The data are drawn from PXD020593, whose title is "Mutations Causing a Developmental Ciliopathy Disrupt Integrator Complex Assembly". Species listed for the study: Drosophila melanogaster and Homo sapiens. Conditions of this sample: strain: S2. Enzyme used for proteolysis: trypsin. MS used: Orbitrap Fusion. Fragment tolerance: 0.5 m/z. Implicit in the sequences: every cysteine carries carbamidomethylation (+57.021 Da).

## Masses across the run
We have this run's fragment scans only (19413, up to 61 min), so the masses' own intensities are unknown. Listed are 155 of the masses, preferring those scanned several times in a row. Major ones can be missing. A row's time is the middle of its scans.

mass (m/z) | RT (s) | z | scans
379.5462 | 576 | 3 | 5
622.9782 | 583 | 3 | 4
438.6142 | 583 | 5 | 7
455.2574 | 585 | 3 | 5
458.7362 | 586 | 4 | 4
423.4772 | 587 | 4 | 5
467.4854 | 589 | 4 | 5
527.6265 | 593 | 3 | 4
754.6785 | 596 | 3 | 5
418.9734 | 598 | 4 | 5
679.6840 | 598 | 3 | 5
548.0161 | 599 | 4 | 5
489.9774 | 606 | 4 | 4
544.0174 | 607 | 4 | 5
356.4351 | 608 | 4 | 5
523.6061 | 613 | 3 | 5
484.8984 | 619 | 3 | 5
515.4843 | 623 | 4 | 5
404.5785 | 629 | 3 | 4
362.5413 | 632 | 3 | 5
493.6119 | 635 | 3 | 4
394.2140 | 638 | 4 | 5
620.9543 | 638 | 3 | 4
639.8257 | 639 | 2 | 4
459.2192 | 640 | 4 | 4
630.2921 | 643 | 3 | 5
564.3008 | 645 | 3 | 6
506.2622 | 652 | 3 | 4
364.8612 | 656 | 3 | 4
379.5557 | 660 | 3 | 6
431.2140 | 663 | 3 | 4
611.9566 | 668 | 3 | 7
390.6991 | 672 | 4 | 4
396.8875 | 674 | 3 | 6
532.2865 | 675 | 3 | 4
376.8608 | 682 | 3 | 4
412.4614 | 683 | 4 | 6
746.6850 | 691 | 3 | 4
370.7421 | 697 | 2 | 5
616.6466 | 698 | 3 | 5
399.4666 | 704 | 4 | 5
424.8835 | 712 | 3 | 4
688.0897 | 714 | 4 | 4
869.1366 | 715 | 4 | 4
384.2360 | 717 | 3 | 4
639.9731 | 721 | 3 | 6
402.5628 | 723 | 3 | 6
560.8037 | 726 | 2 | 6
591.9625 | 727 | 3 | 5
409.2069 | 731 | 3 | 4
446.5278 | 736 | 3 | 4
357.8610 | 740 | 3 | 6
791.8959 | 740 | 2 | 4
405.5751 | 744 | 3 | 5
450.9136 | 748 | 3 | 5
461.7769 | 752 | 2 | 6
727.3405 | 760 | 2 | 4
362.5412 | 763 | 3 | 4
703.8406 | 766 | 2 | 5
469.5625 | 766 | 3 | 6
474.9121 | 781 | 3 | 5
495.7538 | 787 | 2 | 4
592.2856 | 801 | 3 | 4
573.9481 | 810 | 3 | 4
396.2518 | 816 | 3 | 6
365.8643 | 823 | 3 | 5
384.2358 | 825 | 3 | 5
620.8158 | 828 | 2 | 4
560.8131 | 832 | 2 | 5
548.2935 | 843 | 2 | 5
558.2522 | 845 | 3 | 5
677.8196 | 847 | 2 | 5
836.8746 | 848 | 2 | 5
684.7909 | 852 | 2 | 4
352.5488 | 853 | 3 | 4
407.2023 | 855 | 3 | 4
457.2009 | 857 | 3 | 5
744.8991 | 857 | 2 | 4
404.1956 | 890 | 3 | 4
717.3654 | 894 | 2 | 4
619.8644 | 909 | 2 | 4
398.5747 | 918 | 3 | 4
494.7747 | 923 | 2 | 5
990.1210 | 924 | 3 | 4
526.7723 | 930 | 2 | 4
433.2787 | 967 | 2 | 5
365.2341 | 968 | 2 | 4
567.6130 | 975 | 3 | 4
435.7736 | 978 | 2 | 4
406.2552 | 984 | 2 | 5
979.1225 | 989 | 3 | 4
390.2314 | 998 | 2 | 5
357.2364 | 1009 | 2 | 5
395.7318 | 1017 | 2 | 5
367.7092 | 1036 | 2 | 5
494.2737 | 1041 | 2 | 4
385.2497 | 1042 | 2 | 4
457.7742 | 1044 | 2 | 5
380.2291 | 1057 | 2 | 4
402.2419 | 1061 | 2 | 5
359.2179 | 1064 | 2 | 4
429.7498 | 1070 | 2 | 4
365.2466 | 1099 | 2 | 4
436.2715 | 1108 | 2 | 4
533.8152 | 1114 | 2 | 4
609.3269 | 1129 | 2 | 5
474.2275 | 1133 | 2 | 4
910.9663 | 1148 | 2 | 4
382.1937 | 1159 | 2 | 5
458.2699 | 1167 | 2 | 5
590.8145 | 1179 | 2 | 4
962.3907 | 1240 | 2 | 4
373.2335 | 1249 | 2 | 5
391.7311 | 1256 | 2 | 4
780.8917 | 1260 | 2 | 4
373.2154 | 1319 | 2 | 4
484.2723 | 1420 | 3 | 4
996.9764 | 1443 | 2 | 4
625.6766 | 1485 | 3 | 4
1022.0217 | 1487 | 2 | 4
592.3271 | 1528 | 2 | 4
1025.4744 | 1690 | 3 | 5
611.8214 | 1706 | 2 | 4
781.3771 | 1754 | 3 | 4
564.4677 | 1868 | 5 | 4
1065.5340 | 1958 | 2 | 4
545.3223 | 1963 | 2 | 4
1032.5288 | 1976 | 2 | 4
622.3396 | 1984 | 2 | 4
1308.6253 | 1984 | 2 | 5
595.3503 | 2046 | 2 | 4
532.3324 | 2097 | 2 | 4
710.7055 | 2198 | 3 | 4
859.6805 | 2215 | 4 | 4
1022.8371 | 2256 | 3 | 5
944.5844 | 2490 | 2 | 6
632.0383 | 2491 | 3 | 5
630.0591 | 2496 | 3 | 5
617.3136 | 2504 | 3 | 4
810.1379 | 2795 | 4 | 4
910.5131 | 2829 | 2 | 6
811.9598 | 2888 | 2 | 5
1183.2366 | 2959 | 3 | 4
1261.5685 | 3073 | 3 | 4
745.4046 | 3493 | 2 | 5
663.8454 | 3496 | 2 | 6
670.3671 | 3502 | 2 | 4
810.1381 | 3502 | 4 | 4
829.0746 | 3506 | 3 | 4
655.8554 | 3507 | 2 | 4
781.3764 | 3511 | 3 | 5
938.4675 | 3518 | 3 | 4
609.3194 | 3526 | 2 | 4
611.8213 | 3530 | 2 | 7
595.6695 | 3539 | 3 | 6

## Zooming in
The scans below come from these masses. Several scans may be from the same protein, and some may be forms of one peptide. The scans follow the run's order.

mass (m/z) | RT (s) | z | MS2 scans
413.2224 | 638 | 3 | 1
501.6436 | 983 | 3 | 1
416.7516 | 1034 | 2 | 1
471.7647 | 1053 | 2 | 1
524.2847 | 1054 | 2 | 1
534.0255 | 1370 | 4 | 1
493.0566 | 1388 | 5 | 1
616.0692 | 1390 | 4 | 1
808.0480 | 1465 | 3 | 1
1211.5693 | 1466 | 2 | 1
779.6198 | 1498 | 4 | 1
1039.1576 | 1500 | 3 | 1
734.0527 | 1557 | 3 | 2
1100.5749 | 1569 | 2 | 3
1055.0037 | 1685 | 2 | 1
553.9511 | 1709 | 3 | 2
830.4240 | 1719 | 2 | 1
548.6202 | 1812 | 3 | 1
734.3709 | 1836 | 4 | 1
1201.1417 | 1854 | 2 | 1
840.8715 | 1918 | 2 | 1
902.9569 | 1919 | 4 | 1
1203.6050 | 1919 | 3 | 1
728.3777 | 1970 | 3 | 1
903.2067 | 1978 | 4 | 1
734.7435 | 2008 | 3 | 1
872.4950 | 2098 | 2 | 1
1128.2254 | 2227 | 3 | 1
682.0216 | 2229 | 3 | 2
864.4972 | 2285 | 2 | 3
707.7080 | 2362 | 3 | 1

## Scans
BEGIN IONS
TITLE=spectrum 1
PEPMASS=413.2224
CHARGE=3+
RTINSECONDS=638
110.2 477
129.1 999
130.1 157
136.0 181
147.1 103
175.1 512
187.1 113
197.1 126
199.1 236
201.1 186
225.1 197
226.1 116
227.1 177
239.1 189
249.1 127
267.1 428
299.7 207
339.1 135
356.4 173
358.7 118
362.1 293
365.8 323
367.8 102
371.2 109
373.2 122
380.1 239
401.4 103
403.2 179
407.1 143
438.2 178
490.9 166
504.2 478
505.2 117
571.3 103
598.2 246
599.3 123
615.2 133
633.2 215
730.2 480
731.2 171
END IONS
Peak identities:
110.2,immonium H
175.1,y1
239.1,a2
249.1,b2-H2O
267.1,b2
358.7,b6-H2O 2+
362.1,b3-H2O
365.8,y6 2+
367.8,b6 2+ or y9 3+
380.1,b3
403.2,y3
504.2,y4
505.2,y4 iso1
633.2,y5
730.2,y6
731.2,y6 iso1
Sequence: HELKPETLDR
Estimated confidence: 99%

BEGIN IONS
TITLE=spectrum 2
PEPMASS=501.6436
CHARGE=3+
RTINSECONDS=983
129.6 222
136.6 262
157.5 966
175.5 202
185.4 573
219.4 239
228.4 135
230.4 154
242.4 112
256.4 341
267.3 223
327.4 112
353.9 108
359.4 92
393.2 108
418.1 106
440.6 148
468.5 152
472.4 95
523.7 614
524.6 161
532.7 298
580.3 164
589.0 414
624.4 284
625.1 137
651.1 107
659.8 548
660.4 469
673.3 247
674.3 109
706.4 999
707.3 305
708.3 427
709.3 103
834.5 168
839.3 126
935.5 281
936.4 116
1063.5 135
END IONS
Peak identities:
157.5,a2 or y1-H2O
175.5,y1
185.4,b2
228.4,a3
256.4,b3
327.4,b4
353.9,y6 2+
359.4,y3
393.2,y10 3+
418.1,y7 2+
440.6,b5 or y12 3+
468.5,y8 2+
472.4,y4
523.7,y9-H2O 2+
532.7,y9 2+
580.3,y10-H2O 2+
589.0,y10 2+
624.4,y11 2+
651.1,y12-H2O 2+
659.8,y12 2+
706.4,y6
707.3,y6 iso1
Sequence: ALAAIQTKPHLAIR
Estimated confidence: 99%

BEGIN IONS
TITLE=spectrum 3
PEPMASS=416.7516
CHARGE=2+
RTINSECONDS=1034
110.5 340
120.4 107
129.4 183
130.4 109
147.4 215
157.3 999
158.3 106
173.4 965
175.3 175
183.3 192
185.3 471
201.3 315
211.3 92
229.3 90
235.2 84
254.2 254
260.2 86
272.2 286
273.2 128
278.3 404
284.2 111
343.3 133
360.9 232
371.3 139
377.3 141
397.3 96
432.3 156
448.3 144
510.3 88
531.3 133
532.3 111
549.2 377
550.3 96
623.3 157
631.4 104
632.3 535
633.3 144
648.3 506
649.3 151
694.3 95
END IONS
Peak identities:
157.3,a2
185.3,b2
260.2,y2-H2O
278.3,y2
284.2,b3
377.3,y3
448.3,y4
549.2,y5
550.3,y5 iso1
631.4,y6-NH3
648.3,y6
649.3,y6 iso1
Sequence: ALVTAVMK
Estimated confidence: 99%

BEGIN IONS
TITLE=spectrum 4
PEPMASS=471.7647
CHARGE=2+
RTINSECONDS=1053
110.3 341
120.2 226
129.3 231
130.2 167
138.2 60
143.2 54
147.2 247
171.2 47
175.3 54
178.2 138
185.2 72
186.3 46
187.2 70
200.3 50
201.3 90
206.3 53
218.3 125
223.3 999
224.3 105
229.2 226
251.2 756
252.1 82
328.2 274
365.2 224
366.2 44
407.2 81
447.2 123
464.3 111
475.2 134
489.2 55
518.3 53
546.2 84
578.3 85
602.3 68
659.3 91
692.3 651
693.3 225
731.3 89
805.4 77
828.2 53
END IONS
Peak identities:
120.2,immonium F
147.2,y1
200.3,y2-H2O
201.3,y2-NH3
218.3,y2
223.3,a2
251.2,b2
365.2,y3
366.2,y3 iso1
447.2,y4-NH3
464.3,y4
578.3,b5
692.3,y6
693.3,y6 iso1
805.4,y7
Sequence: HLPMVFAK
Estimated confidence: 99%

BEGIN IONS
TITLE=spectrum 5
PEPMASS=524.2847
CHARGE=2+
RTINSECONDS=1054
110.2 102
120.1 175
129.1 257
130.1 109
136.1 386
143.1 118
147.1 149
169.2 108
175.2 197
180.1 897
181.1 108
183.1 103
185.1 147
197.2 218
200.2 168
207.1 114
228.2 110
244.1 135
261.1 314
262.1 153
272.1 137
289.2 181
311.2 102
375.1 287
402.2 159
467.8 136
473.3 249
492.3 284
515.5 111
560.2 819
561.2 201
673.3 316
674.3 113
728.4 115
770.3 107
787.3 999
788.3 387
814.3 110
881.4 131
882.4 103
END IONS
Peak identities:
175.2,y1
261.1,b2
272.1,y3-NH3
289.2,y3
375.1,b3
402.2,y4
467.8,y9 2+
473.3,y5
515.5,p-H2O 2+
560.2,y6
561.2,y6 iso1
673.3,y7
674.3,y7 iso1
787.3,y8
788.3,y8 iso1
Sequence: LM(+15.99)NLSALGGR
Estimated confidence: 99%

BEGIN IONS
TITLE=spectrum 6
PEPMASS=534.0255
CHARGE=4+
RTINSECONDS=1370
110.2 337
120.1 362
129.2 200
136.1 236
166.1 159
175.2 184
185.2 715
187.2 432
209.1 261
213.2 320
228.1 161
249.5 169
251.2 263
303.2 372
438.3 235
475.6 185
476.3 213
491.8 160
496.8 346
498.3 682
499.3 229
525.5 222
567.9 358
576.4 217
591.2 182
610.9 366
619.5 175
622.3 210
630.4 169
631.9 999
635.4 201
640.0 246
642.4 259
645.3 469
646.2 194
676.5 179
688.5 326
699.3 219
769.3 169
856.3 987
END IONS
Peak identities:
110.2,immonium H
120.1,immonium F
136.1,immonium Y
175.2,y1
209.1,b2
438.3,b7 2+
491.8,y8 2+
496.8,y12 3+
498.3,y4
499.3,y4 iso1
576.4,b9 2+
610.9,b10-H2O 2+
635.4,y5
642.4,y15 3+
676.5,b11 2+
Sequence: AHHYHNDYLSLFHPLLR
Estimated confidence: 99%

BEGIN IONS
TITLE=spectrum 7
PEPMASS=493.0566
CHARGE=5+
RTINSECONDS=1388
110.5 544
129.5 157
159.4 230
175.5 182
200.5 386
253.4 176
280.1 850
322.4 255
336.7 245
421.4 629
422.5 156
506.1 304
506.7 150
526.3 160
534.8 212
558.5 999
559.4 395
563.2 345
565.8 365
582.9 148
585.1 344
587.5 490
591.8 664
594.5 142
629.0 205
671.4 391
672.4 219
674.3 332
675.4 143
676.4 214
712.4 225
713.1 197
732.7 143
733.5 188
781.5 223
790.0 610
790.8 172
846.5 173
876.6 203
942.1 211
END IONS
Peak identities:
110.5,immonium H
175.5,y1
280.1,y4 2+
322.4,y2
421.4,y3
422.5,y3 iso1
558.5,y4
559.4,y4 iso1
585.1,y14 3+
671.4,y5
672.4,y5 iso1
674.3,y16 3+
876.6,y14 2+
942.1,y15 2+
Sequence: VNIDHMHRPFTEAEILHVFR
Estimated confidence: 90%

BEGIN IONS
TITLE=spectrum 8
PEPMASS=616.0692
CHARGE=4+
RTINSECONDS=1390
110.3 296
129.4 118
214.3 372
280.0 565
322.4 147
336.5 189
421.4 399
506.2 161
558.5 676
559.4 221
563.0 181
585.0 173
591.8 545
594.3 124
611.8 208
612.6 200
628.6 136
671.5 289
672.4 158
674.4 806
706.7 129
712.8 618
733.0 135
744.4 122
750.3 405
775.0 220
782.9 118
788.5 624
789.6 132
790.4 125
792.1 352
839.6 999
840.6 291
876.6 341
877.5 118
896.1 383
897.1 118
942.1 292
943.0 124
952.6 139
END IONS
The same neutral mass as scan 7, at another charge and at about the same time. The peaks in common include that scan's y3, y4, y4 2+, y5, y14 2+, y14 3+, y15 2+ and y16 3+.
Peak identities:
110.3,immonium H
214.3,b2
280.0,y4 2+
322.4,y2
336.5,y5 2+
421.4,y3
558.5,y4
559.4,y4 iso1
585.0,y14 3+
611.8,p-H2O 4+
628.6,y15 3+
671.5,y5
672.4,y5 iso1
674.4,y16 3+
712.8,y17 3+
750.3,y18 3+
775.0,b13 2+
788.5,y19 3+
839.6,b14 2+
876.6,y14 2+
896.1,b15 2+
942.1,y15 2+
952.6,b16 2+
Sequence: VNIDHMHRPFTEAEILHVFR
Estimated confidence: 99%

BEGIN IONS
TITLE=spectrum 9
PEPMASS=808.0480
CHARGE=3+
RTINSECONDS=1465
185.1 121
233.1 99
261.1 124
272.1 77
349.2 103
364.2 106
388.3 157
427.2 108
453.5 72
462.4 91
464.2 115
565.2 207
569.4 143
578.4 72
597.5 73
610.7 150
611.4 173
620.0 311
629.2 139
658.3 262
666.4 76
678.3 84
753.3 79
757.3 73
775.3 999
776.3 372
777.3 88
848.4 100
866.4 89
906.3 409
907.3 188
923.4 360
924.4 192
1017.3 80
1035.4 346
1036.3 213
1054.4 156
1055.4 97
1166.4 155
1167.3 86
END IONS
Peak identities:
349.2,y3
364.2,b3
388.3,y7 2+
462.4,b9 2+
464.2,y4
565.2,y5
569.4,b11-H2O 2+
578.4,b11 2+
620.0,b12-H2O 2+
629.2,b12 2+
666.4,b6
678.3,y6
753.3,b7
757.3,y7-H2O
775.3,y7
776.3,y7 iso1
848.4,b8-H2O
866.4,b8
906.3,y8
907.3,y8 iso1
923.4,b9
924.4,b9 iso1
1017.3,y9-H2O
1035.4,y9
1036.3,y9 iso1
1054.4,b10
1055.4,b10 iso1
1166.4,y10
1167.3,y10 iso1
Sequence: ILHSQSSLGMTTMEMPLTDSDK
Estimated confidence: 99%

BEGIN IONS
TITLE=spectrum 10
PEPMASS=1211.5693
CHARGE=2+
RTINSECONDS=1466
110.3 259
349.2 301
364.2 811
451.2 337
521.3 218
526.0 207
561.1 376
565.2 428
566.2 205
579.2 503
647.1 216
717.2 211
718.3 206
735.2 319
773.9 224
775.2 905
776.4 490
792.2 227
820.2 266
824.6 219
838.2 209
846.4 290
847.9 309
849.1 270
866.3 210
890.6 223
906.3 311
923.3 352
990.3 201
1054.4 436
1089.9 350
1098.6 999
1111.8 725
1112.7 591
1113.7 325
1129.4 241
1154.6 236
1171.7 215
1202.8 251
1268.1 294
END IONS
Same neutral mass as scan 9, in a different charge state and at about the same time. Shared peaks include scan 9's b3, b8, b9, b10, y3, y5, y7 and y8.
Peak identities:
349.2,y3
364.2,b3
451.2,b4
561.1,b5-H2O
565.2,y5
566.2,y5 iso1
579.2,b5
775.2,y7
776.4,y7 iso1
824.6,b15 2+
866.3,b8
906.3,y8
923.3,b9
1054.4,b10
1098.6,y20 2+
1202.8,p-H2O 2+
Sequence: ILHSQSSLGMTTMEMPLTDSDK
Estimated confidence: 99%

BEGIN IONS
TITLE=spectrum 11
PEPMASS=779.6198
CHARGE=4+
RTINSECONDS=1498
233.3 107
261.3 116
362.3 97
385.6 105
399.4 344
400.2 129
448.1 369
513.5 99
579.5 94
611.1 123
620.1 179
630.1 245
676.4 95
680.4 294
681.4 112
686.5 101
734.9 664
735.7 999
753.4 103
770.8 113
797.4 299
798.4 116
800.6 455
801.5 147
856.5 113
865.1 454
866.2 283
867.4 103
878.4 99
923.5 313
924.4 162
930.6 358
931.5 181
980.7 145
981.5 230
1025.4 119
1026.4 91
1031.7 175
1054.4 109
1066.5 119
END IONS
Compared with scan 9, this peptide measures about 693.33 Da heavier. The peaks in common include that scan's b7, b9 and b10. Shifted by that mass, divided by the ion's charge: scan 9's y7 2+ to 734.9 (y12 2+ here).
Peak identities:
579.5,b5 or y9 2+
630.1,y10 2+
686.5,y11 2+
734.9,y12 2+
753.4,b7
800.6,y13 2+
865.1,y14 2+
923.5,b9
924.4,b9 iso1
930.6,y15 2+
1025.4,y8-NH3
1026.4,y8-NH3 iso1
1031.7,y17 2+
1054.4,b10
Sequence: ILHSQSSLGMTTMEMPLTDSDKLCTYR
Estimated confidence: 99%

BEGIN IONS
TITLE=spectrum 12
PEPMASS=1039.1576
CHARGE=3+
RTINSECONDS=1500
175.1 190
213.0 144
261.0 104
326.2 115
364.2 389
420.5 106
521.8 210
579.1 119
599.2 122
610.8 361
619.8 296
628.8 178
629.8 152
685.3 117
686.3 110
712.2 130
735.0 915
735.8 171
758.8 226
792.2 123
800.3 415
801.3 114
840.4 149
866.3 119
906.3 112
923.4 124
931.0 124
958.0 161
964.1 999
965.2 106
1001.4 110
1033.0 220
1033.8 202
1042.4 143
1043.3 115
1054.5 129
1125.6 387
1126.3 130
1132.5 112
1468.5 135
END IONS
Same neutral mass as scan 11, at another charge and at about the same time. Recurring here: that scan's b9, b10, y12 2+ and y13 2+.
Peak identities:
175.1,y1
364.2,b3
521.8,y8 2+
579.1,b5 or y9 2+
599.2,y4
628.8,b12 2+
685.3,b13-H2O 2+
712.2,y5
735.0,y12 2+
758.8,b14 2+
800.3,y13 2+
840.4,y6
866.3,b8
906.3,b9-NH3
923.4,b9
964.1,y25 3+
1001.4,y26 3+
1042.4,y8
1043.3,y8 iso1
1054.5,b10
1125.6,y19 2+
1468.5,y12
Sequence: ILHSQSSLGMTTMEMPLTDSDKLCTYR
Estimated confidence: 99%

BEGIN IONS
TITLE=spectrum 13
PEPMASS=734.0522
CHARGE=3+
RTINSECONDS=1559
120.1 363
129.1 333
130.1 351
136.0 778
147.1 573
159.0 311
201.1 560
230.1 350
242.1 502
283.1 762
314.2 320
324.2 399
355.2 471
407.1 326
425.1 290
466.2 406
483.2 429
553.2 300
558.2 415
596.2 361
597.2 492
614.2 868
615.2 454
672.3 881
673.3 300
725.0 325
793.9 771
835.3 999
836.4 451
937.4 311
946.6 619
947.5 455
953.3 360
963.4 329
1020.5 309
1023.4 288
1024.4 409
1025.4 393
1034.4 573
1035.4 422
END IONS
Peak identities:
136.0,immonium Y
147.1,y1
242.1,b2
355.2,b3
483.2,b4
596.2,b5-H2O
597.2,y5-H2O or b5-NH3
614.2,b5
672.3,y6
673.3,y6 iso1
793.9,y14 2+
835.3,y7
836.4,y7 iso1
937.4,b8
963.4,y8
1034.4,y9
1035.4,y9 iso1
Sequence: QLLQMPPETQAQYGQQLVK
Estimated confidence: 99%

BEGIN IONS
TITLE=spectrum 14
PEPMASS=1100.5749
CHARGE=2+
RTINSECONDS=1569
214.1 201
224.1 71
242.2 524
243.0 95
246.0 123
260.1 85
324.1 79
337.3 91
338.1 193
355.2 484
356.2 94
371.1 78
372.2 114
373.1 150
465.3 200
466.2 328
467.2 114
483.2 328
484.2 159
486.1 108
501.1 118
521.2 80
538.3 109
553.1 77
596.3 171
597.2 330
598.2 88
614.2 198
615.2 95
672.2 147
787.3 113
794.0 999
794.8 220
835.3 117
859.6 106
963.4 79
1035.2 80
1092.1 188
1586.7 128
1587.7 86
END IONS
Same neutral mass as scan 13, at another charge and at about the same time. The peaks in common include scan 13's b2, b3, b4, b5, y6, y7, y8 and y14 2+.
Peak identities:
214.1,a2
224.1,b2-H2O
242.2,b2
246.0,y2
337.3,b3-H2O
338.1,b3-NH3
355.2,b3
356.2,b3 iso1
465.3,b4-H2O
466.2,b4-NH3
467.2,b4-NH3 iso1
483.2,b4
596.3,b5-H2O
597.2,b5-NH3 or y5-H2O
614.2,b5
672.2,y6
794.0,y14 2+
835.3,y7
859.6,y15 2+
963.4,y8
1586.7,y14
1587.7,y14 iso1
Sequence: QLLQMPPETQAQYGQQLVK
Estimated confidence: 99%

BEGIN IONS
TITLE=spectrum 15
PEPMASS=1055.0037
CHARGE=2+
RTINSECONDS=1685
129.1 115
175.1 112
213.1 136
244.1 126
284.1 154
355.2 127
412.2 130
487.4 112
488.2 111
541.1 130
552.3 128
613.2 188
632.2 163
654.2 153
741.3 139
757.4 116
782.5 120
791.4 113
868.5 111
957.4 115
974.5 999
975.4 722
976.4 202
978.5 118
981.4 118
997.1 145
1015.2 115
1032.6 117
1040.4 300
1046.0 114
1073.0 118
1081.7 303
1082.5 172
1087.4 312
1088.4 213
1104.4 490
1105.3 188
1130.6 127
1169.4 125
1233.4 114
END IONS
Peak identities:
175.1,y1
632.2,y5 or b6-H2O
1046.0,p-H2O 2+
1087.4,y9-NH3
1088.4,y9-NH3 iso1
1104.4,y9
1105.3,y9 iso1
1233.4,y10
Sequence: TFANESLLEPM(+15.99)EVLSCPR
Estimated confidence: 60%

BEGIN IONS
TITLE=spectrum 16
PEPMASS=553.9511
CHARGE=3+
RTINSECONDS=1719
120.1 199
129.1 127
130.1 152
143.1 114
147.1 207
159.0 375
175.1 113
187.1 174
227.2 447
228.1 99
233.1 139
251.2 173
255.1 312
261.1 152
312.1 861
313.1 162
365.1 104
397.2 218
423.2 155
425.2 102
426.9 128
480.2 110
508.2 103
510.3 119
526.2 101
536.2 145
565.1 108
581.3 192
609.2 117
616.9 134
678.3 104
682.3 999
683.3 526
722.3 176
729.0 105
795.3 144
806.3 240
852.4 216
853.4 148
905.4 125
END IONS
Peak identities:
120.1,immonium F
129.1,y1-H2O
130.1,y1-NH3
147.1,y1
159.0,a2
187.1,b2
365.1,y3
480.2,y4
526.2,b9 2+
565.1,b5
609.2,y5
616.9,y10 2+
678.3,b6
722.3,y6
Sequence: DAQLHIIM(+15.99)IEDAFK
Estimated confidence: 99%

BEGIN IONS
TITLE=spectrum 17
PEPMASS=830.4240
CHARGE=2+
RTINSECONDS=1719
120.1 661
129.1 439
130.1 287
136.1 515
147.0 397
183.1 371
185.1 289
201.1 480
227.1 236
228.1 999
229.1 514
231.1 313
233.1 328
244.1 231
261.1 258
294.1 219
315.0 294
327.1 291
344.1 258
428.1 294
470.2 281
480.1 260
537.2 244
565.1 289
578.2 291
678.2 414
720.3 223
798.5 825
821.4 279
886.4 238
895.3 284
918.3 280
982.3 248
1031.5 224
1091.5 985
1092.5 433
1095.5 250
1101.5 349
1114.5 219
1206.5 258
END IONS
Same neutral mass as scan 16, in a different charge state and at about the same time. The peaks in common include scan 16's b5, b6, y1 and y4.
Peak identities:
120.1,immonium F
147.0,y1
294.1,y2
315.0,b3
428.1,b4
480.1,y4
537.2,a5
565.1,b5
678.2,b6
821.4,p-H2O 2+
982.3,y8
1095.5,y9
Sequence: DAQLHIIM(+15.99)IEDAFK
Estimated confidence: 98%

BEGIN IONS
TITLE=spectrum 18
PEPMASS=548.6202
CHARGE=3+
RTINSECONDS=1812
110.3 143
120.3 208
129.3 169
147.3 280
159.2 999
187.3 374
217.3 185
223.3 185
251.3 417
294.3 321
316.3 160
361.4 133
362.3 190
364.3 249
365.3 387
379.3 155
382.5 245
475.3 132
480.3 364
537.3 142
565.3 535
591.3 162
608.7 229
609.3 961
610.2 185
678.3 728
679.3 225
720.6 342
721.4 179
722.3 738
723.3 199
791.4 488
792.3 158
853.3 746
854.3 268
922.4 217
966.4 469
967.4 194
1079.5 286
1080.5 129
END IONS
Relative to scan 16, this peptide measures about 15.99 Da lighter. Recurring here: scan 16's b2, b5, b6, y3, y4, y5 and y6. Shifted by that mass, divided by the ion's charge: that scan's y10 2+ to 608.7.
Peak identities:
159.2,a2
187.3,b2
294.3,y2
365.3,y3
480.3,y4
537.3,a5
565.3,b5
591.3,y5-H2O
608.7,y10 2+
609.3,y5
610.2,y5 iso1
678.3,b6
679.3,b6 iso1
722.3,y6
723.3,y6 iso1
791.4,b7
792.3,b7 iso1
853.3,y7
854.3,y7 iso1
922.4,b8
966.4,y8
967.4,y8 iso1
1079.5,y9
1080.5,y9 iso1
Sequence: DAQLHIIMIEDAFK
Estimated confidence: 99%

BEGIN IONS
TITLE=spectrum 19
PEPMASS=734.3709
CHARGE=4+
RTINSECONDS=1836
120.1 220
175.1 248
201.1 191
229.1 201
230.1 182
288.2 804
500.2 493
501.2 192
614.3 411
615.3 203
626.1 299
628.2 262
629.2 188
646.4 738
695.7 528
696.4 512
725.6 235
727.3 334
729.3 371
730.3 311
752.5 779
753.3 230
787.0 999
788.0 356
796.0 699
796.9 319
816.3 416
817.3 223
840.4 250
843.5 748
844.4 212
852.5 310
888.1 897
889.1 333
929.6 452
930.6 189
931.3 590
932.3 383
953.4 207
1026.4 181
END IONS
Peak identities:
175.1,y1
229.1,b4 2+
288.2,y2
500.2,y4
501.2,y4 iso1
614.3,y5
615.3,y5 iso1
626.1,b17 3+
646.4,b11 2+
729.3,y6
752.5,b13 2+
787.0,b14-H2O 2+
796.0,b14 2+
816.3,y7
817.3,y7 iso1
843.5,b15-H2O 2+
852.5,b15 2+
888.1,b16 2+
929.6,b17-H2O 2+
931.3,y8
932.3,y8 iso1
1026.4,b9
Sequence: RPSDTQELVQHVLSLATQDSDNPDLR
Estimated confidence: 99%

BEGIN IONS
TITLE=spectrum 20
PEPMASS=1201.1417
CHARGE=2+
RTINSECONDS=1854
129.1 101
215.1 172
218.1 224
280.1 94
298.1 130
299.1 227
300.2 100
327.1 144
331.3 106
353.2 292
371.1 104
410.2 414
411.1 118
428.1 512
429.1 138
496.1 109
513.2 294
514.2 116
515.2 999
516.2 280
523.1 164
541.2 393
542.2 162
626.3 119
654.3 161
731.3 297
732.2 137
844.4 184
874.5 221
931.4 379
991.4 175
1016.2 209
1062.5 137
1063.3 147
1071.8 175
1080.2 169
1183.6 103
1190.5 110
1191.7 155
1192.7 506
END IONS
Peak identities:
129.1,y1-H2O
215.1,a2
218.1,y2
331.3,y3
353.2,b3-H2O
371.1,b3
410.2,b4-H2O
428.1,b4
429.1,b4 iso1
513.2,a5
515.2,y5
516.2,y5 iso1
541.2,b5
542.2,b5 iso1
626.3,a6 or y6-H2O
654.3,b6
731.3,y7
732.2,y7 iso1
844.4,y8
874.5,y16 2+
931.4,y17 2+
991.4,y9
1016.2,y19 2+
1062.5,y10
1080.2,y20 2+
1183.6,a11
1190.5,y11
Sequence: EIQGIIGTYVHQAFISEPSLAK
Estimated confidence: 99%

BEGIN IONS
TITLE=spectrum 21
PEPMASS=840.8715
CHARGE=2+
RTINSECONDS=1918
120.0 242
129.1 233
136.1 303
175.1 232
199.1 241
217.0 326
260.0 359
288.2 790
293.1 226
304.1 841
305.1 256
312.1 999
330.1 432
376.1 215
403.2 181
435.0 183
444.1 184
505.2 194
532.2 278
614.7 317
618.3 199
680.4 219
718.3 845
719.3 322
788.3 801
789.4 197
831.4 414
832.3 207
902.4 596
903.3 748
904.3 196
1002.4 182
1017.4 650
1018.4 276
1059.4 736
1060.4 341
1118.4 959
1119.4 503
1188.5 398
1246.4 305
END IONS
Peak identities:
175.1,y1
288.2,y2
304.1,b3
403.2,y3
435.0,b4
532.2,y4
680.4,y11-H2O 2+
718.3,y5
719.3,y5 iso1
831.4,y6
832.3,y6 iso1
902.4,y7
1017.4,y8
1018.4,y8 iso1
1118.4,y9
1119.4,y9 iso1
1246.4,y10
Sequence: N(+0.98)GMMQTDAIWEDLR
Estimated confidence: 98%

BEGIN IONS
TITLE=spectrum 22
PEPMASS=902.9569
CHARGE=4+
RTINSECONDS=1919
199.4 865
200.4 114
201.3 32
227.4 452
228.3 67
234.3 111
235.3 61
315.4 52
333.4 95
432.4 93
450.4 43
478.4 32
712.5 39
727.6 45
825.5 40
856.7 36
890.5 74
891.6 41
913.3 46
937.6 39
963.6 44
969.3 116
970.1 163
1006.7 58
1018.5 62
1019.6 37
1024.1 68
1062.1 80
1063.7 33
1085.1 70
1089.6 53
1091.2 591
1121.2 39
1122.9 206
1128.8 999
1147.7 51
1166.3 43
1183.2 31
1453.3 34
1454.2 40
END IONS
Peak identities:
199.4,a2
227.4,b2
234.3,y2
315.4,y3-H2O
333.4,y3
432.4,y4
727.6,y14 2+
856.7,y16 2+
890.5,y9
891.6,y9 iso1
913.3,y17 2+
969.3,y26 3+
1063.7,y19 2+
1089.6,y11
1121.2,y20 2+
1166.3,y31 3+
1453.3,y26 2+
Sequence: LIISNYPHLSMVDDWLEEHNLAQGNSTVVVSK
Estimated confidence: 90%

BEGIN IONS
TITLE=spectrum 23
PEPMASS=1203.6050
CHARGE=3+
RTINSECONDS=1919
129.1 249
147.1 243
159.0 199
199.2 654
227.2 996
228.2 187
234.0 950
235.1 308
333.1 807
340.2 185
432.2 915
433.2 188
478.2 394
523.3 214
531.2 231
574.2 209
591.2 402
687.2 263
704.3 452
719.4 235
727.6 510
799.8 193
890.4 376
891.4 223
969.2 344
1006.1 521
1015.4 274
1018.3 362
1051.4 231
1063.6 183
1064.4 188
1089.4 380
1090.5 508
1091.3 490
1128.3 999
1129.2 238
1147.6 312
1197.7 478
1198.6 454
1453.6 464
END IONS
Same neutral mass as scan 22, at another charge and at about the same time. Recurring here: that scan's y2, y3, y4, y9, y11, y14 2+, y19 2+ and y26 3+.
Peak identities:
147.1,y1
159.0,immonium W
199.2,a2
227.2,b2
234.0,y2
333.1,y3
340.2,b3
432.2,y4
433.2,y4 iso1
523.3,b5-H2O
531.2,y5
687.2,b6-NH3
704.3,b6
719.4,y7
727.6,y14 2+
799.8,b14 2+
890.4,y9
891.4,y9 iso1
969.2,y26 3+
1006.1,y18 2+
1018.3,y10
1051.4,b9
1063.6,y19 2+
1089.4,y11
1090.5,y29 3+
1128.3,y30 3+
1197.7,p-H2O 3+
1453.6,y14 or y26 2+
Sequence: LIISNYPHLSMVDDWLEEHNLAQGNSTVVVSK
Estimated confidence: 99%

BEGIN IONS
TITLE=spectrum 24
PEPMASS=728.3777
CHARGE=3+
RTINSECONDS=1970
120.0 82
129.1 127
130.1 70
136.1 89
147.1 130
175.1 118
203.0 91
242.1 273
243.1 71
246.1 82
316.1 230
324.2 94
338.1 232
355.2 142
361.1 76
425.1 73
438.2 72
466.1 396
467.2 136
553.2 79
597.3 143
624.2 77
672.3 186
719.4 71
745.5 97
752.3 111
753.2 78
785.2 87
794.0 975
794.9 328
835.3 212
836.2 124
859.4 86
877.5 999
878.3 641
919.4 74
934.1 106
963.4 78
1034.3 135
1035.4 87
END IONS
Relative to scan 13, the neutral mass is about 17.02 Da lighter. Recurring here: that scan's y1, y6, y7, y8, y9 and y14 2+. Shifted by that mass: scan 13's b3 to 338.1, b4 to 466.1.
Peak identities:
129.1,y1-H2O
136.1,immonium Y
147.1,y1
246.1,y2
338.1,b3
438.2,a4
466.1,b4
467.2,b4 iso1
597.3,b5 or y5-H2O
672.3,y6
745.5,y13 2+
794.0,y14 2+
835.3,y7
836.2,y7 iso1
859.4,y15 2+
963.4,y8
1034.3,y9
1035.4,y9 iso1
Sequence: (-17.03)-QLLQMPPETQAQYGQQLVK
Estimated confidence: 99%

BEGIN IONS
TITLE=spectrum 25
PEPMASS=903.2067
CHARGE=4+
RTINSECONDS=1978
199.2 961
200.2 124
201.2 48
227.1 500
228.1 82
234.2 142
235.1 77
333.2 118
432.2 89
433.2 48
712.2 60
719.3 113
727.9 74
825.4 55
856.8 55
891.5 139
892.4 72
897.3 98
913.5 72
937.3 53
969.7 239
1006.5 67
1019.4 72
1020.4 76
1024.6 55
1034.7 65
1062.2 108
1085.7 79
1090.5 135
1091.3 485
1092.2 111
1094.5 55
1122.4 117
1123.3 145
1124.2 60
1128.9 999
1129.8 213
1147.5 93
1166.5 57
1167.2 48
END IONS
Relative to scan 22, the neutral mass is about 1.00 Da heavier. The peaks in common include scan 22's y2, y3, y4, y14 2+, y16 2+, y17 2+, y26 3+ and y31 3+.
Peak identities:
199.2,a2
227.1,b2
234.2,y2
333.2,y3
432.2,y4
719.3,y7
727.9,y14 2+
856.8,y16 2+
891.5,y9
892.4,y9 iso1
913.5,y17 2+
937.3,y25 3+
969.7,y26 3+
1006.5,y18 2+
1019.4,y10
1062.2,y28 3+
1090.5,y11
1091.3,y29 3+
1128.9,y30 3+
1147.5,b19 2+
1166.5,y31 3+
Sequence: LIISNYPHLSMVDDWLEEHNLAQGN(+0.98)STVVVSK
Estimated confidence: 95%

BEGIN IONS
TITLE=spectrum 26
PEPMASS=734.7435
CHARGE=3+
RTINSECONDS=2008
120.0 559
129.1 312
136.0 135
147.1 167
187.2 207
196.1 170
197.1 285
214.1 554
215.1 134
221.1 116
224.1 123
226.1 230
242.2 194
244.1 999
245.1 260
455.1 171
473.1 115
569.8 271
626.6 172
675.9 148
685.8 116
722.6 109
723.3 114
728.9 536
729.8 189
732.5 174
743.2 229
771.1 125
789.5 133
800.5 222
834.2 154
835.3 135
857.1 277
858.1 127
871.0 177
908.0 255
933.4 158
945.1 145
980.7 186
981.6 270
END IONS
Peak identities:
120.0,immonium F
129.1,y1-H2O
136.0,immonium Y
147.1,y1
214.1,a2
224.1,b2-H2O
226.1,y2-H2O
242.2,b2
244.1,y2
473.1,b4-NH3
569.8,b10-H2O 2+
675.9,b12-H2O 2+
728.9,p-H2O 3+
732.5,b13-H2O 2+
743.2,y13 2+
789.5,b14-H2O 2+
800.5,y14 2+
834.2,y7
857.1,y15 2+
871.0,b15-H2O 2+
908.0,y16 2+
933.4,y8
Sequence: QIFTIDLTSHLVLNYSIPK
Estimated confidence: 99%

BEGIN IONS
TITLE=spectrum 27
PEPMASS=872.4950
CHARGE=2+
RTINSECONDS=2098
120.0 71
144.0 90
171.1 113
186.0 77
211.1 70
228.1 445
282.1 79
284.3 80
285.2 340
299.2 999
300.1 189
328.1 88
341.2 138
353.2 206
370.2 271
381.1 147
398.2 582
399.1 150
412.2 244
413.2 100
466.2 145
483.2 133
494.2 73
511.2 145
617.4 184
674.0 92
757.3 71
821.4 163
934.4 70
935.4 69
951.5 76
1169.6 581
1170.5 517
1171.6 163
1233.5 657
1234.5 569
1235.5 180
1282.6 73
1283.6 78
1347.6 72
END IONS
Peak identities:
211.1,b2-NH3
228.1,b2
282.1,b3-NH3
299.2,b3
370.2,a4
381.1,b4-NH3
398.2,b4
399.1,b4 iso1
483.2,a5
494.2,b5-NH3
511.2,b5
617.4,y10 2+
674.0,y11 2+
821.4,y6
934.4,y7
1233.5,y10
1234.5,y10 iso1
Sequence: LNAVLPTTLWIM(+15.99)SLR
Estimated confidence: 90%

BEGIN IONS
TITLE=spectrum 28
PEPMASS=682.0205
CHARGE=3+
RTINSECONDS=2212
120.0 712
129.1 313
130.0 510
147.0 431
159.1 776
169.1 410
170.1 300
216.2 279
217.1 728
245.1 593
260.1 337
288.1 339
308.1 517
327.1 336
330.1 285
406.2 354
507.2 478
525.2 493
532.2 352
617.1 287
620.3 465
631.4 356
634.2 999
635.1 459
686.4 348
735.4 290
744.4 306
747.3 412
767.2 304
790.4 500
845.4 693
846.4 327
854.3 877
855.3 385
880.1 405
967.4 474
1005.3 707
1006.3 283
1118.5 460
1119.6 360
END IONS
Peak identities:
120.0,immonium F
129.1,y1-H2O
147.0,y1
308.1,b2
406.2,y4
507.2,y5
617.1,b5-NH3
620.3,y6
634.2,b5
635.1,b5 iso1
747.3,b6
767.2,y7
854.3,y8
855.3,y8 iso1
967.4,y9
Sequence: FCLNVIQTTLSM(+15.99)LTASTK
Estimated confidence: 99%

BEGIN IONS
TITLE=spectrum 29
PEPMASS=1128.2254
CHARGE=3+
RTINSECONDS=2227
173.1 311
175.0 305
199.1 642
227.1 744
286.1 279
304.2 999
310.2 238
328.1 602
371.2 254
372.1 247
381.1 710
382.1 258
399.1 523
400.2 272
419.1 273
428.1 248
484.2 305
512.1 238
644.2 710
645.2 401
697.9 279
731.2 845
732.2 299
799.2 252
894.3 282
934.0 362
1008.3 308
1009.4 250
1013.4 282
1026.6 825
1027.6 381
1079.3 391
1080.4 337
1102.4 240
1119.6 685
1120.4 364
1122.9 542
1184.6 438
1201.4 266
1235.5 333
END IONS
Peak identities:
175.0,y1
199.1,a2
227.1,b2
304.2,y2
310.2,b3-H2O
328.1,b3
371.2,a4
399.1,b4
419.1,y3
512.1,b5
644.2,y5
697.9,y12 2+
731.2,y6
732.2,y6 iso1
799.2,b14-H2O 2+
894.3,y7
934.0,y16 2+
1008.3,y8
1009.4,y8 iso1
1026.6,y18 2+
1079.3,y9
1080.4,y9 iso1
1119.6,y19 2+
Sequence: LLTALNECTEWGQVFILDSLANYSPKDER
Estimated confidence: 99%

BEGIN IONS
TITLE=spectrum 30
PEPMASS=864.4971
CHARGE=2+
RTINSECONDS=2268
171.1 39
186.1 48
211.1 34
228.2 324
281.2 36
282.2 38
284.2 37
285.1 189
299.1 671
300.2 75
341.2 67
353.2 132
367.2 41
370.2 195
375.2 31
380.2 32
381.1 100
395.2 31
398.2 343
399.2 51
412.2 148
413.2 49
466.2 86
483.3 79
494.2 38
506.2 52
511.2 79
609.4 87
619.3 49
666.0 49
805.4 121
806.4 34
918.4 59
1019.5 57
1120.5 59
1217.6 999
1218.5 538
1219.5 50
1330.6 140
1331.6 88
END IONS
Against scan 27, this peptide measures about 16.00 Da lighter. Shared peaks include scan 27's b2, b3, b4 and b5. Shifted by that mass, divided by the ion's charge: that scan's y6 to 805.4, y7 to 918.4, y10 to 1217.6, y10 2+ to 609.4, y11 2+ to 666.0.
Peak identities:
211.1,b2-NH3
228.2,b2
281.2,b3-H2O
282.2,b3-NH3
299.1,b3
370.2,a4
375.2,y3
380.2,b4-H2O
381.1,b4-NH3
398.2,b4
399.2,b4 iso1
483.3,a5
494.2,b5-NH3
506.2,y4
511.2,b5
609.4,y10 2+
619.3,y5
666.0,y11 2+
805.4,y6
806.4,y6 iso1
918.4,y7
1019.5,y8
1120.5,y9
1217.6,y10
1218.5,y10 iso1
1330.6,y11
1331.6,y11 iso1
Sequence: LNAVLPTTLWIMSLR
Estimated confidence: 99%

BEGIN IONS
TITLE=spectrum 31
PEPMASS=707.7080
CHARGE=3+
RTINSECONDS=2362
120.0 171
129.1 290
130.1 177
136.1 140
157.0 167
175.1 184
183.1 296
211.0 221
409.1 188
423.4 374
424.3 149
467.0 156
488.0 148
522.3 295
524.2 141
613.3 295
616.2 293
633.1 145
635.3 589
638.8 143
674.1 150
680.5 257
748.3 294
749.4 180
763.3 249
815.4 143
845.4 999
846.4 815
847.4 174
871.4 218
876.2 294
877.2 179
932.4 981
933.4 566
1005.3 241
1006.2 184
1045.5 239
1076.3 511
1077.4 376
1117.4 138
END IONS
Peak identities:
120.0,immonium F
157.0,y1-H2O
175.1,y1
409.1,y3
423.4,y7 2+
488.0,b4
522.3,y4
635.3,y5
638.8,b11 2+
748.3,y6
749.4,y6 iso1
763.3,b6
845.4,y7
876.2,b7
877.2,b7 iso1
932.4,y8
933.4,y8 iso1
1005.3,b8
1006.2,b8 iso1
1045.5,y9
1076.3,b9
1077.4,b9 iso1
Sequence: KDIMDCLEAISPILLSFR
Estimated confidence: 99%

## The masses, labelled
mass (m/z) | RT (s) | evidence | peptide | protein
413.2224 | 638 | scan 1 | HELKPETLDR | IntS2
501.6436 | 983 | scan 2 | ALAAIQTKPHLAIR | IntS2
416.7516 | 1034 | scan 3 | ALVTAVMK | IntS2
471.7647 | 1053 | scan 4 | HLPMVFAK | IntS2
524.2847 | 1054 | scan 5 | LM(+15.99)NLSALGGR | IntS2
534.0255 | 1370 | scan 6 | AHHYHNDYLSLFHPLLR | IntS2
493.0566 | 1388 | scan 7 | VNIDHMHRPFTEAEILHVFR | IntS2
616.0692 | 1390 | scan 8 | VNIDHMHRPFTEAEILHVFR | IntS2
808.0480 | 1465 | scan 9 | ILHSQSSLGMTTMEMPLTDSDK | IntS2
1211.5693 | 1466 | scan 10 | ILHSQSSLGMTTMEMPLTDSDK | IntS2
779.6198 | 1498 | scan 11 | ILHSQSSLGMTTMEMPLTDSDKLCTYR | IntS2
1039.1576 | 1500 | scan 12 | ILHSQSSLGMTTMEMPLTDSDKLCTYR | IntS2
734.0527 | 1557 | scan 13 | QLLQMPPETQAQYGQQLVK | IntS2
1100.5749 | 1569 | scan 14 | QLLQMPPETQAQYGQQLVK | IntS2
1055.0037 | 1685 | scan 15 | TFANESLLEPM(+15.99)EVLSCPR (uncertain) | IntS2, if the peptide is right
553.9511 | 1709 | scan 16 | DAQLHIIM(+15.99)IEDAFK | IntS2
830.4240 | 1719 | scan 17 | DAQLHIIM(+15.99)IEDAFK | IntS2
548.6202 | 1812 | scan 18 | DAQLHIIMIEDAFK | IntS2
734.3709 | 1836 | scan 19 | RPSDTQELVQHVLSLATQDSDNPDLR | AP-1-2beta
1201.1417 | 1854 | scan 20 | EIQGIIGTYVHQAFISEPSLAK | IntS2
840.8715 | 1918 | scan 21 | N(+0.98)GMMQTDAIWEDLR | IntS2
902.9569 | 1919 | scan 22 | LIISNYPHLSMVDDWLEEHNLAQGNSTVVVSK | IntS2
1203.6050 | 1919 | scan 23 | LIISNYPHLSMVDDWLEEHNLAQGNSTVVVSK | IntS2
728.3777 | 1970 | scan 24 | (-17.03)-QLLQMPPETQAQYGQQLVK | IntS2
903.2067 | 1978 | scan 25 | LIISNYPHLSMVDDWLEEHNLAQGN(+0.98)STVVVSK | IntS2
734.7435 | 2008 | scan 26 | QIFTIDLTSHLVLNYSIPK | IntS2
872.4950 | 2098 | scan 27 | LNAVLPTTLWIM(+15.99)SLR | IntS2
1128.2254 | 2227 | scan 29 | LLTALNECTEWGQVFILDSLANYSPKDER | AP-1-2beta
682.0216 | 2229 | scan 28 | FCLNVIQTTLSM(+15.99)LTASTK | IntS2
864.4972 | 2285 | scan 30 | LNAVLPTTLWIMSLR | IntS2
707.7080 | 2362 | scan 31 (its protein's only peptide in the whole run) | KDIMDCLEAISPILLSFR | Trf (rests on one peptide)

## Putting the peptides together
- Scans 1, 2, 3, 4, 5, 6, 7, 8, 9, 10, 11, 12, 13, 14, 16, 17, 18, 20, 21, 22, 23, 24, 25, 26, 27, 28 and 30: 17 peptides of Integrator complex subunit 2 (IntS2, Q9VX31). These scans cover residues 561-580, 627-636, 658-730, 734-760, 777-791, 863-876, 913-934, 975-993, 1000-1017 and 1052-1100 of its 1105 residues. Scan 15 may belong here too.
- Scans 19 and 29: 2 peptides of AP complex subunit beta (AP-1-2beta, Q24253). These scans cover residues 208-236 and 496-521 of its 921 residues.